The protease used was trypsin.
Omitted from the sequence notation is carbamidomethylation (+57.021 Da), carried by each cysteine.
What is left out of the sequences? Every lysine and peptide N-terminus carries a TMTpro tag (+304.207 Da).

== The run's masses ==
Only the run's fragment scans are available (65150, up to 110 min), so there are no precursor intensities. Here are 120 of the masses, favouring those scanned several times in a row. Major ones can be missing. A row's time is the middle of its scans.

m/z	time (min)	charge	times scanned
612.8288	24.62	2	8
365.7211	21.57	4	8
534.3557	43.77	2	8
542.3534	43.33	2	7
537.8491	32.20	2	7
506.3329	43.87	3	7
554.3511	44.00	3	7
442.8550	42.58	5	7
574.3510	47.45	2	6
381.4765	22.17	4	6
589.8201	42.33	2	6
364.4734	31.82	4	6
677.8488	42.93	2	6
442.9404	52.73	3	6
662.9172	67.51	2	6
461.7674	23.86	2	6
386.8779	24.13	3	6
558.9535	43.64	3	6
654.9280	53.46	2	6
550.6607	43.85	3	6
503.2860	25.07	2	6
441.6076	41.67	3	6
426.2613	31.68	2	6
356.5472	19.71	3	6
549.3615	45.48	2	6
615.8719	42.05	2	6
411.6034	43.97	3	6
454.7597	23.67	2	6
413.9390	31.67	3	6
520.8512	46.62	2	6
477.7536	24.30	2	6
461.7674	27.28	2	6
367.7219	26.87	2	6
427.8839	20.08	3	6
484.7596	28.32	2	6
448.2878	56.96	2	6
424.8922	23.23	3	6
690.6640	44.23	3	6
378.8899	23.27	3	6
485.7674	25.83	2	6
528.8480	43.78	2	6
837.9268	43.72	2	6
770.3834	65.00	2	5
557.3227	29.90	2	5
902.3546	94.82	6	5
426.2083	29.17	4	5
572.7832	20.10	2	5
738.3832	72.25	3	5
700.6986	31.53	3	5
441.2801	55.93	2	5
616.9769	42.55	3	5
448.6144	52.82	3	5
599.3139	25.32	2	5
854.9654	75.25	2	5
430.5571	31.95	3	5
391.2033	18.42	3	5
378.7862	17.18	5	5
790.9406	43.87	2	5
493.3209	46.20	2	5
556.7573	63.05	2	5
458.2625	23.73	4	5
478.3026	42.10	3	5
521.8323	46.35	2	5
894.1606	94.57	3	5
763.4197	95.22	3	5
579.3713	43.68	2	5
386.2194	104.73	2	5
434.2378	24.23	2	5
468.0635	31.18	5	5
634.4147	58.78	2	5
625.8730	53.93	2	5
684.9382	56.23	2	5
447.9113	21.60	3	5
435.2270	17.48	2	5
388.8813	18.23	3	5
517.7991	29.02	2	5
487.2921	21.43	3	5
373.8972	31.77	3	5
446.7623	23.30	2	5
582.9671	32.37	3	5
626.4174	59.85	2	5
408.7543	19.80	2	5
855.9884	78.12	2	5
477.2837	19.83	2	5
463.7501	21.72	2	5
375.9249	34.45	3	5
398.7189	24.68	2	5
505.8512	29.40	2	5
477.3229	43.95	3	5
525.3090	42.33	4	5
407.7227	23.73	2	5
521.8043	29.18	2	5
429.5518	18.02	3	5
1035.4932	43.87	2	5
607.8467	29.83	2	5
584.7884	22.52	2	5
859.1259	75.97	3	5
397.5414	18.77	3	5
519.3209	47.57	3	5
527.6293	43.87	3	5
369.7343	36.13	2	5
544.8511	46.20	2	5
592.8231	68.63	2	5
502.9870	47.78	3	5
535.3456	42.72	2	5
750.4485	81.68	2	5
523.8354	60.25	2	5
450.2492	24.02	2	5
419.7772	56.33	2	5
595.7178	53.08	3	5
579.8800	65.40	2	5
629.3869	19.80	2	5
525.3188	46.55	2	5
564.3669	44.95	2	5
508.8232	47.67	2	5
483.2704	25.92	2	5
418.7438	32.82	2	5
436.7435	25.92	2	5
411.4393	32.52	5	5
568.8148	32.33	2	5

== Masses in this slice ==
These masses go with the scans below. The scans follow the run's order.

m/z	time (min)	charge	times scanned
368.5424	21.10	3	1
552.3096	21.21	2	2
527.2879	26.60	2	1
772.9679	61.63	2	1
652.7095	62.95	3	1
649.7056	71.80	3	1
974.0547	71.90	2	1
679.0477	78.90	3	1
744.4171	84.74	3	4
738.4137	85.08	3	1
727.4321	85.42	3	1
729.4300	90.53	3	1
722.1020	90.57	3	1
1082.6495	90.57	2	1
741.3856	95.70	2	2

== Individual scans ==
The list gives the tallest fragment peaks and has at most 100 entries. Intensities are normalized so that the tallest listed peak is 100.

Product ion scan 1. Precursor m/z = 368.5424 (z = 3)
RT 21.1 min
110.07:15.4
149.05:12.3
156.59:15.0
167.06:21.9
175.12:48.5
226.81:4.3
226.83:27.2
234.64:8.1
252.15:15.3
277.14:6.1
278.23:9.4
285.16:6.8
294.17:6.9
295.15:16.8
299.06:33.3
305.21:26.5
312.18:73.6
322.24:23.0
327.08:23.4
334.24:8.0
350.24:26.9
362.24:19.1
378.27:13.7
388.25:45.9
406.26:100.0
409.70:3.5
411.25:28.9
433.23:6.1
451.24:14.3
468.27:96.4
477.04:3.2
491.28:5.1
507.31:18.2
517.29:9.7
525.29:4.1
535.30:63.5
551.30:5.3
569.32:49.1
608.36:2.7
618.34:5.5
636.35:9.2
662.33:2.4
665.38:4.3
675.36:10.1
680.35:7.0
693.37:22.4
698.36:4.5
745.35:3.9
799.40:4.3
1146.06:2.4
Match: TETGVHR
Confidence: 0.99
Ion assignments: Imm-H = 110.07 | y2^2 = 156.59 | y1 = 175.12 | y4^2 = 234.64 | y5^2 = 285.16 | y2-H2O = 294.17 | y2-NH3 = 295.15 | whole tag = 305.21 | y2 = 312.18 | a1 = 378.27 | b1 = 406.26 | y3 = 411.25 | y4-NH3 = 451.24 | y4 = 468.27 | a2 = 507.31 | b2-H2O = 517.29 | b2 = 535.30 | y5-H2O = 551.30 | y5 = 569.32 | a3 = 608.36 | b3-H2O = 618.34 | b3 = 636.35 | a4 = 665.38 | b4-H2O = 675.36 | y6-H2O = 680.35 | b4 = 693.37 | y6 = 698.36

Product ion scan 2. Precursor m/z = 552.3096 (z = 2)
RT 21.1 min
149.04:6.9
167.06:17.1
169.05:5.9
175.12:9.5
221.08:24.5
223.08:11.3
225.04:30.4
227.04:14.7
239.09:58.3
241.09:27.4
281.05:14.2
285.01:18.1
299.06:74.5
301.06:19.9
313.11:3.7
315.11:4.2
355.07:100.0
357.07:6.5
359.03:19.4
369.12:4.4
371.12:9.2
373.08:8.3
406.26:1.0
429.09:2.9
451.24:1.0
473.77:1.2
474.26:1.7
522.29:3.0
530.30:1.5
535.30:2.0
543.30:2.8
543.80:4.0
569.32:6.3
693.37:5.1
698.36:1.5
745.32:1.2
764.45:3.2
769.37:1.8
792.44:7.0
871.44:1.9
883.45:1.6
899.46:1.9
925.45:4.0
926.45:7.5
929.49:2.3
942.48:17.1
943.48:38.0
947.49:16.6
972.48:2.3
The same neutral mass as scan 1, at another charge and at about the same time. Shared peaks include scan 1's b1, b2, b4, y1, y5 and y6.
Match: TETGVHR
Confidence: 0.90
Ion assignments: y1 = 175.12 | b1 = 406.26 | y4-NH3 = 451.24 | b2 = 535.30 | precursor-H2O^2 = 543.30 | precursor-NH3^2 = 543.80 | y5 = 569.32 | b4 = 693.37 | y6 = 698.36 | a5 = 764.45 | b5 = 792.44 | b6 = 929.49

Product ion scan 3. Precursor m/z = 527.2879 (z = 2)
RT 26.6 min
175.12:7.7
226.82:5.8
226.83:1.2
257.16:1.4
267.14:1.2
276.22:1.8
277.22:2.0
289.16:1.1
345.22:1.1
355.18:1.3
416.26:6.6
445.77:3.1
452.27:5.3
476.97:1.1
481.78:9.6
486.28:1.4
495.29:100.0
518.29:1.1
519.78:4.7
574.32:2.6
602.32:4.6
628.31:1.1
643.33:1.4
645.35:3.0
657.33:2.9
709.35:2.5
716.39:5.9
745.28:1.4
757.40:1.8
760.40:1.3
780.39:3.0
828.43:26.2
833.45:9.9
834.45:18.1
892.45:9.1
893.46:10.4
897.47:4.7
Match: M(+15.99)GEAAVR
Confidence: 0.90
Ion assignments: y1 = 175.12 | y2-NH3 = 257.16 | y3 = 345.22 | y4 = 416.26 | precursor-CH4SO^2 = 495.29 | b3-CH4SO = 574.32 | y6 = 602.32 | b4-CH4SO = 645.35 | b4 = 709.35 | b5-CH4SO = 716.39 | b5 = 780.39

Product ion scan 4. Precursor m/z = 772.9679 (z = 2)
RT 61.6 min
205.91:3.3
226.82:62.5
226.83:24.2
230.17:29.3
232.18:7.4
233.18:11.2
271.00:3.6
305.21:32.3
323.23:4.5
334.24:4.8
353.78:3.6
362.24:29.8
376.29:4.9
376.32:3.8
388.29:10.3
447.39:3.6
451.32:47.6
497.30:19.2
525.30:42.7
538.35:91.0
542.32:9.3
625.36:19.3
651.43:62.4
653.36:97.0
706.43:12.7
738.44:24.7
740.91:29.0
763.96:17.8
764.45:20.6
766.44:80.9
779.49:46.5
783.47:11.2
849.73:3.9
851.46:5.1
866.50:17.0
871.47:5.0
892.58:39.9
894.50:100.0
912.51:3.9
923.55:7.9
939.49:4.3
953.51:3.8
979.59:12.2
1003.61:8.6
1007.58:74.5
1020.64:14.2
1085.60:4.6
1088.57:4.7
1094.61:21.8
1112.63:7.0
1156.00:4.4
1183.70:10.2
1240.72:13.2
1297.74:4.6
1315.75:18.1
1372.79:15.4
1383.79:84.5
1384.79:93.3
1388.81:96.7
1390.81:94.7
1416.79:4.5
Match: GYQLQISK
Confidence: 0.99
Ion assignments: whole tag = 305.21 | a1 = 334.24 | b1 = 362.24 | y1 = 451.32 | a2 = 497.30 | b2 = 525.30 | y2 = 538.35 | a3 = 625.36 | y3 = 651.43 | b3 = 653.36 | a4 = 738.44 | precursor-H2O^2 = 763.96 | precursor-NH3^2 = 764.45 | b4 = 766.44 | y4 = 779.49 | a5 = 866.50 | y5 = 892.58 | b5 = 894.50 | a6 = 979.59 | y6-NH3 = 1003.61 | b6 = 1007.58 | y6 = 1020.64 | b7 = 1094.61 | y7 = 1183.70

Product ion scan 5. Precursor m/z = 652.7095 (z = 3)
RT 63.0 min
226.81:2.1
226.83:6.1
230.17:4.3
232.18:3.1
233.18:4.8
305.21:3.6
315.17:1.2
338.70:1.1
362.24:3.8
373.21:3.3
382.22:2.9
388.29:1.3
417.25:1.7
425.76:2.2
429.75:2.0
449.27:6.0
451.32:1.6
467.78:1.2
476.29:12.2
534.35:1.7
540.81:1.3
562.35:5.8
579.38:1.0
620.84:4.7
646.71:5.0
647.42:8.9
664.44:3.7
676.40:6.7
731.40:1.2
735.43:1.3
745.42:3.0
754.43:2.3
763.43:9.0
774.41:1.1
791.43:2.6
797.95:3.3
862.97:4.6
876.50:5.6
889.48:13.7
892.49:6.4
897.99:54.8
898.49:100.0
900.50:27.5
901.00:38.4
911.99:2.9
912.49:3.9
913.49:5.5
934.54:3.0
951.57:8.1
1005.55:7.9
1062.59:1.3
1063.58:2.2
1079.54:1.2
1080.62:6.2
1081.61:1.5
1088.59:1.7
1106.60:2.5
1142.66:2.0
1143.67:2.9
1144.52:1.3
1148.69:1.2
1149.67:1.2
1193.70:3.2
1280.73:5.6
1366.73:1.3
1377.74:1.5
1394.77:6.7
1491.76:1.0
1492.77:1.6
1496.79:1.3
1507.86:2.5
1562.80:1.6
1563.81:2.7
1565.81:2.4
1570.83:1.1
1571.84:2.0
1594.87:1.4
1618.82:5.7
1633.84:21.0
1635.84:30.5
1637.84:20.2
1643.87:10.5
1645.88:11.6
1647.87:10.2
Match: GSINSLETWGKR
Confidence: 0.99
Ion assignments: whole tag = 305.21 | int SIN = 315.17 | b1 = 362.24 | y4-NH3^2 = 417.25 | y4^2 = 425.76 | b2 = 449.27 | y5-NH3^2 = 467.78 | y5^2 = 476.29 | a3 = 534.35 | y6^2 = 540.81 | b3 = 562.35 | precursor-H2O^3 = 646.71 | y3-NH3 = 647.42 | y3 = 664.44 | b4 = 676.40 | a5 = 735.43 | b5-H2O = 745.42 | y10^2 = 754.43 | b5 = 763.43 | y11^2 = 797.95 | b6 = 876.50 | y5-NH3 = 934.54 | y5 = 951.57 | b7 = 1005.55 | y6-H2O = 1062.59 | y6-NH3 = 1063.58 | y6 = 1080.62 | b8-H2O = 1088.59 | b8 = 1106.60 | y7 = 1193.70 | y8 = 1280.73 | y9-NH3 = 1377.74 | y9 = 1394.77 | y10 = 1507.86 | y11 = 1594.87

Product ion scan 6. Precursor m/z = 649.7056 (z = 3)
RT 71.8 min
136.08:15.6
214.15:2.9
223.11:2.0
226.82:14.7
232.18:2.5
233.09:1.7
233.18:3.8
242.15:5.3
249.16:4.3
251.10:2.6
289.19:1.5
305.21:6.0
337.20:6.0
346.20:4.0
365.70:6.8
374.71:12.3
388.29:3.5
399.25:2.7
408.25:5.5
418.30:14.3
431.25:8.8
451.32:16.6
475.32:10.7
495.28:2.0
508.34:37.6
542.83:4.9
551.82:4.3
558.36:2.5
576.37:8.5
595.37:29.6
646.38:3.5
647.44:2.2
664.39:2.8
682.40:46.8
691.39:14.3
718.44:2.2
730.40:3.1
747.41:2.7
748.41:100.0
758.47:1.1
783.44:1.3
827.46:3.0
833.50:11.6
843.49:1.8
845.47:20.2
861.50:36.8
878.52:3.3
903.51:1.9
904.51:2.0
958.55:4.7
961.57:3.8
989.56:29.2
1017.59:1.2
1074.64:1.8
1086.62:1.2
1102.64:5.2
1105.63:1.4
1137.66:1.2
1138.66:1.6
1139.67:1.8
Match: LGTDGLQLYSSGK
Confidence: 0.99
Ion assignments: Imm-Y = 136.08 | int LQ-CO = 214.15 | int YS-CO = 223.11 | int YS-H2O = 233.09 | int LQ = 242.15 | int YS = 251.10 | y3-H2O^2 = 289.19 | whole tag = 305.21 | b1 = 418.30 | y1 = 451.32 | b2 = 475.32 | y2 = 508.34 | b3-H2O = 558.36 | b3 = 576.37 | y3 = 595.37 | y4-H2O = 664.39 | y4 = 682.40 | b4 = 691.39 | b5-H2O = 730.40 | b5 = 748.41 | y5-H2O = 827.46 | a6 = 833.50 | b6-H2O = 843.49 | y5 = 845.47 | b6 = 861.50 | y6 = 958.55 | a7 = 961.57 | b7 = 989.56 | a8 = 1074.64 | y7 = 1086.62 | b8 = 1102.64

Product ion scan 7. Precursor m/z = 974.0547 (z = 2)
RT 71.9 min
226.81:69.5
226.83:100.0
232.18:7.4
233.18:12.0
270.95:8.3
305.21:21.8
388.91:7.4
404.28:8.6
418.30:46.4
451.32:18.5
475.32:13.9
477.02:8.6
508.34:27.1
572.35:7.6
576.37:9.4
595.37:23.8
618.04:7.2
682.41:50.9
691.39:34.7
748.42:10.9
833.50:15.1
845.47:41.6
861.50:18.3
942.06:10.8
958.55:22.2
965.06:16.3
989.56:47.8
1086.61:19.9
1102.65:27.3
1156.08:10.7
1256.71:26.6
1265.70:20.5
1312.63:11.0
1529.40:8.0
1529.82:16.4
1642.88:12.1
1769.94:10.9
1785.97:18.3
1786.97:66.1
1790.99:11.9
Same neutral mass as scan 6, in a different charge state and at about the same time. The peaks in common include scan 6's b8, y1, y2, y3, y4, y5, y6 and y7.
Match: LGTDGLQLYSSGK
Confidence: 0.99
Ion assignments: whole tag = 305.21 | b1 = 418.30 | y1 = 451.32 | b2 = 475.32 | y2 = 508.34 | b3 = 576.37 | y3 = 595.37 | y4 = 682.41 | b4 = 691.39 | b5 = 748.42 | a6 = 833.50 | y5 = 845.47 | b6 = 861.50 | y6 = 958.55 | precursor-H2O^2 = 965.06 | b7 = 989.56 | y7 = 1086.61 | b8 = 1102.65 | y9 = 1256.71 | b9 = 1265.70 | y12 = 1529.82

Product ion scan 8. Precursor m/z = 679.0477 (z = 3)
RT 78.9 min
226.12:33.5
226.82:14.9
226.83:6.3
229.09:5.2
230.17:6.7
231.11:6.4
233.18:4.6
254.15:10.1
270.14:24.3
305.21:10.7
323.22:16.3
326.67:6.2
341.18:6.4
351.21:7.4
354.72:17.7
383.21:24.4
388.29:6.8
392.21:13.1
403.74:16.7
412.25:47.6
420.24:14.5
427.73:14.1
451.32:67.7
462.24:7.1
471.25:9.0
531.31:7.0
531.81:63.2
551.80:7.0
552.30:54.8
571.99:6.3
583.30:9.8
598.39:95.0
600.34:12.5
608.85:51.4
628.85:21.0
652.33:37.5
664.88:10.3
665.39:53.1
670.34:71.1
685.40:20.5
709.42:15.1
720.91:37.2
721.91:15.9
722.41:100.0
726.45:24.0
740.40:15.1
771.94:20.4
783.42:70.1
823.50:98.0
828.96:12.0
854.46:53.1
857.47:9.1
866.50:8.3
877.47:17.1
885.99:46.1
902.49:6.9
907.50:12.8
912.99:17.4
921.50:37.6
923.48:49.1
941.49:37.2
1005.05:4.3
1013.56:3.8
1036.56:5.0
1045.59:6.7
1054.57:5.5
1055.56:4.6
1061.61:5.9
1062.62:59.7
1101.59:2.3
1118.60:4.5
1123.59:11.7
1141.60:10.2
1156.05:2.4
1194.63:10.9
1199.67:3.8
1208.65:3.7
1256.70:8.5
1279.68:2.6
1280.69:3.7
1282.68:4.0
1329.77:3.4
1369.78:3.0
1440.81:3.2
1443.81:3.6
Match: DYSLASLSAPQFK
Confidence: 0.99
Ion assignments: int PQ = 226.12 | whole tag = 305.21 | y4-NH3^2 = 403.74 | y4^2 = 412.25 | b1 = 420.24 | y1 = 451.32 | b2 = 583.30 | y2 = 598.39 | b3-H2O = 652.33 | b3 = 670.34 | y3-NH3 = 709.42 | y3 = 726.45 | b4 = 783.42 | y4 = 823.50 | b5 = 854.46 | b6-H2O = 923.48 | b6 = 941.49 | b7-H2O = 1036.56 | b7 = 1054.57 | b8-H2O = 1123.59 | b8 = 1141.60 | b9-H2O = 1194.63

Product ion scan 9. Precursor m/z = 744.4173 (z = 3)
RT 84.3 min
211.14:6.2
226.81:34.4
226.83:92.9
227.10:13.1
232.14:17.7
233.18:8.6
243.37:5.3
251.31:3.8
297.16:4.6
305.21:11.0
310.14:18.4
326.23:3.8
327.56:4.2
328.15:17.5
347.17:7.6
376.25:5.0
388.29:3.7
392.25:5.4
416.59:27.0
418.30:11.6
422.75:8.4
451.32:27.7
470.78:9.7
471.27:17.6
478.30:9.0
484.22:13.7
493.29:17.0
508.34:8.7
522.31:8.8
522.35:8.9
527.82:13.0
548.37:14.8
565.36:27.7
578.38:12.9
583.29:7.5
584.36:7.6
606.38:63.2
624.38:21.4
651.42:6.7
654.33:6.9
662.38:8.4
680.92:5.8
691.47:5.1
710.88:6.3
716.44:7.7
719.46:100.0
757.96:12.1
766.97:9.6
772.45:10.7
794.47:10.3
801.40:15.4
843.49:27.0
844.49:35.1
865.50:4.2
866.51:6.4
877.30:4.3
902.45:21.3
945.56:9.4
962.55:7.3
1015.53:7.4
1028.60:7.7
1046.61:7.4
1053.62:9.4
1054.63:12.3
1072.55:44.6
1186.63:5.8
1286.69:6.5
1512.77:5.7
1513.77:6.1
Match: STILPETIGLTFAVHN(+0.98)GR
Confidence: 0.99
Ion assignments: y2 = 232.14 | whole tag = 305.21 | int PET-H2O = 310.14 | int PET = 328.15 | y3 = 347.17 | b1 = 392.25 | y4 = 484.22 | b2 = 493.29 | a3 = 578.38 | y5 = 583.29 | b3 = 606.38 | y6 = 654.33 | a4 = 691.47 | b4 = 719.46 | y7 = 801.40 | y8 = 902.45 | b6 = 945.56 | y9 = 1015.53 | b7-H2O = 1028.60 | b7 = 1046.61 | y10 = 1072.55 | y12 = 1286.69 | y14 = 1512.77 | y14 iso1 = 1513.77

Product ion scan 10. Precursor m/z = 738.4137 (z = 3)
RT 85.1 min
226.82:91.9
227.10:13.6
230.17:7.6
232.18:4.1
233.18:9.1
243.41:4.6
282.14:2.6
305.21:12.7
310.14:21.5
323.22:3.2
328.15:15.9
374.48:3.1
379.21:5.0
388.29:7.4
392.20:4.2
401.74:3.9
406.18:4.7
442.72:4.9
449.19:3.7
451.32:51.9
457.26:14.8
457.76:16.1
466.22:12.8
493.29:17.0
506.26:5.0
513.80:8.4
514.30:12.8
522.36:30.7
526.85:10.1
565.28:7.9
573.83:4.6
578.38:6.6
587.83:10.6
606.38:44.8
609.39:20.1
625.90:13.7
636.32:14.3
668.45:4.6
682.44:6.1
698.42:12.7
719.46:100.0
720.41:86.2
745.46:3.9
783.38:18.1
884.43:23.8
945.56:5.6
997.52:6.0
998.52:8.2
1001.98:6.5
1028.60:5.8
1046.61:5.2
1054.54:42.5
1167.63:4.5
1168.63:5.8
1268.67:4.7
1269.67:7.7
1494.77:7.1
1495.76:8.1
Compared with scan 9, the neutral mass is about 18.01 Da lighter. Recurring here: that scan's b2, b3, b4, b6 and b7. Shifted by that mass: scan 9's y4 to 466.22, y5 to 565.28, y6 to 636.32, y7 to 783.38, y8 to 884.43.
Match: STILPETIGLTFAVHN(-17.03)GR
Confidence: 0.70
Ion assignments: whole tag = 305.21 | int PET-H2O = 310.14 | int PET = 328.15 | y7^2 = 392.20 | y8^2 = 442.72 | y4-NH3 = 449.19 | y4 = 466.22 | b2 = 493.29 | y5 = 565.28 | a3 = 578.38 | b3 = 606.38 | y6 = 636.32 | b4 = 719.46 | y7 = 783.38 | y8 = 884.43 | b6 = 945.56 | y9 = 997.52 | b7-H2O = 1028.60 | b7 = 1046.61 | y10 = 1054.54 | y11 = 1167.63 | y11 iso1 = 1168.63 | y12 = 1268.67 | y14 = 1494.77 | y14 iso1 = 1495.76

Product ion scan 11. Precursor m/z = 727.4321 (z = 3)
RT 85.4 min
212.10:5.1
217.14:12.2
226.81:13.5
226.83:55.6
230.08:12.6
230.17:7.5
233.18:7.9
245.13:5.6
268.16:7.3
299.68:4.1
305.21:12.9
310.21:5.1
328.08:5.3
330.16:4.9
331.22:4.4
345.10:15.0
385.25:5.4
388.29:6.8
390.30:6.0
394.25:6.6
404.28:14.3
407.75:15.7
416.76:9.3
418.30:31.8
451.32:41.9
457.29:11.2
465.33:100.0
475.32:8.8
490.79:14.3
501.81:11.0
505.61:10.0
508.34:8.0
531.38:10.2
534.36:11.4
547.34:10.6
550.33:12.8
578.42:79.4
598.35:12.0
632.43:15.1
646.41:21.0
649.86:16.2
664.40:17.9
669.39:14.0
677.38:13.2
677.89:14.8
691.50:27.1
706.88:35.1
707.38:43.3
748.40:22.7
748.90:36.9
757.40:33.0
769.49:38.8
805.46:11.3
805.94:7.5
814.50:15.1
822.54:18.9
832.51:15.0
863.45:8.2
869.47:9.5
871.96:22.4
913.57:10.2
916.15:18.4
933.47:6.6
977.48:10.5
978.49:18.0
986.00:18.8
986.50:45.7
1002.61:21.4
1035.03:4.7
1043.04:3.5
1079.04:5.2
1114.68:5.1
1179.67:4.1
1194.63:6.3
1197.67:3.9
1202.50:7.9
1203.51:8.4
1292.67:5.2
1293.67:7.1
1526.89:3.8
Match: IEVVSVAPVLAEAM(+15.99)K
Confidence: 0.99
Ion assignments: y2^2 = 299.68 | whole tag = 305.21 | a1 = 390.30 | b1 = 418.30 | y1 = 451.32 | y2-CH4SO = 534.36 | b2 = 547.34 | y2 = 598.35 | b3 = 646.41 | y3 = 669.39 | b5-H2O = 814.50 | b5 = 832.51 | y5 = 869.47 | b6-H2O = 913.57 | b7 = 1002.61 | y8-CH4SO = 1114.68

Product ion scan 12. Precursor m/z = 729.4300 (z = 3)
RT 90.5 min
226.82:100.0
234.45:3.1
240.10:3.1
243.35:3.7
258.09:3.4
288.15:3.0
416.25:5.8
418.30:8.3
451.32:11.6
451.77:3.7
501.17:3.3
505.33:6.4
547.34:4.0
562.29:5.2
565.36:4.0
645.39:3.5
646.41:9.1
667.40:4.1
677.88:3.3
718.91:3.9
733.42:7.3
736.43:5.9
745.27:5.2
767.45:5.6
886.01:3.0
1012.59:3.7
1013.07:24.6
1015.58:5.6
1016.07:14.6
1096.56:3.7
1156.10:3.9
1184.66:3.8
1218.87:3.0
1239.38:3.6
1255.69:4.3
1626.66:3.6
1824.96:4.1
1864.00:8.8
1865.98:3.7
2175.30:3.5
Match: IEVVSVAPVLAEAMK, carrying a sodium ion in place of a proton (+21.982 Da) at an undetermined site
Confidence: 0.40
Ion assignments: b1 = 418.30 | y1 = 451.32 | b2 = 547.34 | b3 = 646.41 | y10^2 = 677.88 | y8 = 1184.66 | y9 = 1255.69

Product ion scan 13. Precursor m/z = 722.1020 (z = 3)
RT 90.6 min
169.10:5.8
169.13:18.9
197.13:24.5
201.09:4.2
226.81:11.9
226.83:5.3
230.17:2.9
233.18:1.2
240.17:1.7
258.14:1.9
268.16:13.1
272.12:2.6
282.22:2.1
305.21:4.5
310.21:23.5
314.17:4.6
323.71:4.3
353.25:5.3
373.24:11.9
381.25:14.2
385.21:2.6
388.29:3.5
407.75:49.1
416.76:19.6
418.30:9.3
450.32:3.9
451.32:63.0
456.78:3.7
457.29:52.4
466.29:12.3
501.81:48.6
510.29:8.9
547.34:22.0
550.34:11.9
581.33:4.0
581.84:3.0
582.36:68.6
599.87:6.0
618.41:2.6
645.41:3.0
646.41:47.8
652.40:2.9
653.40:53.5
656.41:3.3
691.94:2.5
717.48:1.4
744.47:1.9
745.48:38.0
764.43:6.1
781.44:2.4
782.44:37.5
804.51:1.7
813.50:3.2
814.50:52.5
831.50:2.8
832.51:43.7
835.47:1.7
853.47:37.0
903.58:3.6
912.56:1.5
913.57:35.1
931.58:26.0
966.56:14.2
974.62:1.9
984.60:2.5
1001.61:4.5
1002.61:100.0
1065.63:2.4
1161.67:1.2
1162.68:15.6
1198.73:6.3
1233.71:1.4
Against scan 11, the neutral mass is about 15.99 Da lighter. The peaks in common include that scan's b1, b2, b3, b5, b7 and y1. Moved by the same mass: that scan's y2 to 582.36, y3 to 653.40, y5 to 853.47.
Match: IEVVSVAPVLAEAMK
Confidence: 0.99
Ion assignments: int AP = 169.10 | int PV-CO = 169.13 | int PV = 197.13 | int AE = 201.09 | int SVA = 258.14 | int VAP = 268.16 | int AEA = 272.12 | whole tag = 305.21 | int PVL = 310.21 | int LAE = 314.17 | int APVL = 381.25 | int LAEA = 385.21 | b1 = 418.30 | y1 = 451.32 | int PVLAE = 510.29 | b2 = 547.34 | int PVLAEA = 581.33 | y8^2 = 581.84 | y2 = 582.36 | a3 = 618.41 | b3 = 646.41 | y3 = 653.40 | a4 = 717.48 | b4 = 745.48 | y4-H2O = 764.43 | y4 = 782.44 | a5 = 804.51 | b5-H2O = 814.50 | b5 = 832.51 | y5-H2O = 835.47 | y5 = 853.47 | a6 = 903.58 | b6-H2O = 913.57 | b6 = 931.58 | y6 = 966.56 | a7 = 974.62 | b7-H2O = 984.60 | b7 = 1002.61 | y7 = 1065.63 | y8 = 1162.68 | b9 = 1198.73 | y9 = 1233.71

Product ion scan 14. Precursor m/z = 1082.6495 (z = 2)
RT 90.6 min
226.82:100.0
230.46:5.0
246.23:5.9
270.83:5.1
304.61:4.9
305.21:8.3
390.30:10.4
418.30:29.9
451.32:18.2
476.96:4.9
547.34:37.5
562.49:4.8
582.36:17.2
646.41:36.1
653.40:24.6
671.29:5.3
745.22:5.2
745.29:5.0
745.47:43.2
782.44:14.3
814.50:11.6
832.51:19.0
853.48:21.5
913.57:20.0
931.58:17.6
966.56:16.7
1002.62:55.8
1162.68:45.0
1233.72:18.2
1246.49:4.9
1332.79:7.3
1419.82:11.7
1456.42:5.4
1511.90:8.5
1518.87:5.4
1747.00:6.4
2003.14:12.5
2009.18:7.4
Same neutral mass as scan 13, at another charge and at about the same time. Recurring here: that scan's y1, y2, y3, y4, y5, y6, y8 and y9.
Match: IEVVSVAPVLAEAMK
Confidence: 0.99
Ion assignments: whole tag = 305.21 | a1 = 390.30 | b1 = 418.30 | y1 = 451.32 | b2 = 547.34 | y2 = 582.36 | b3 = 646.41 | y3 = 653.40 | b4 = 745.47 | y4 = 782.44 | b5-H2O = 814.50 | b5 = 832.51 | y5 = 853.48 | b6-H2O = 913.57 | b6 = 931.58 | y6 = 966.56 | b7 = 1002.62 | y8 = 1162.68 | y9 = 1233.72 | y10 = 1332.79 | y11 = 1419.82 | b12 = 1511.90 | y14 = 1747.00

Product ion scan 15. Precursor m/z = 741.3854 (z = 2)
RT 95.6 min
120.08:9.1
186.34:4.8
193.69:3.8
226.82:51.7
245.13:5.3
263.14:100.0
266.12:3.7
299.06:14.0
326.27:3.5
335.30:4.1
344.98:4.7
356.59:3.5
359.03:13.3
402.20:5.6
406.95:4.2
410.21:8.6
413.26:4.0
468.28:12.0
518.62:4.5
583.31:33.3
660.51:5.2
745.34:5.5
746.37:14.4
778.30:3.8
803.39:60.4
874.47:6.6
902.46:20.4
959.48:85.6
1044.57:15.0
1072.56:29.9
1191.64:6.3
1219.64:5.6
Match: YDYGVGLFPF
Confidence: 0.99
Ion assignments: Imm-F = 120.08 | y2-H2O = 245.13 | y2 = 263.14 | y3 = 410.21 | b1 = 468.28 | b2 = 583.31 | b3 = 746.37 | b4 = 803.39 | a5 = 874.47 | b5 = 902.46 | b6 = 959.48 | a7 = 1044.57 | b7 = 1072.56 | a8 = 1191.64 | b8 = 1219.64

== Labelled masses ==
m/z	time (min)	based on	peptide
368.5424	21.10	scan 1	TETGVHR
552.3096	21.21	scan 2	TETGVHR
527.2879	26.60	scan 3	M(+15.99)GEAAVR
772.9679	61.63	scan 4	GYQLQISK
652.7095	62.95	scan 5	GSINSLETWGKR
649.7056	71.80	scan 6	LGTDGLQLYSSGK
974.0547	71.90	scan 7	LGTDGLQLYSSGK
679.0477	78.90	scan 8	DYSLASLSAPQFK
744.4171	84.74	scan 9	STILPETIGLTFAVHN(+0.98)GR
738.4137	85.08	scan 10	STILPETIGLTFAVHN(-17.03)GR (uncertain)
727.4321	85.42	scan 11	IEVVSVAPVLAEAM(+15.99)K
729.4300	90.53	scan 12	IEVVSVAPVLAEAMK and a sodium ion in place of a proton (+21.982 Da), position not fixed by the fragments (only a guess)
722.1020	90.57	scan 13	IEVVSVAPVLAEAMK
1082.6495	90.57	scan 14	IEVVSVAPVLAEAMK
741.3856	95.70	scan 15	YDYGVGLFPF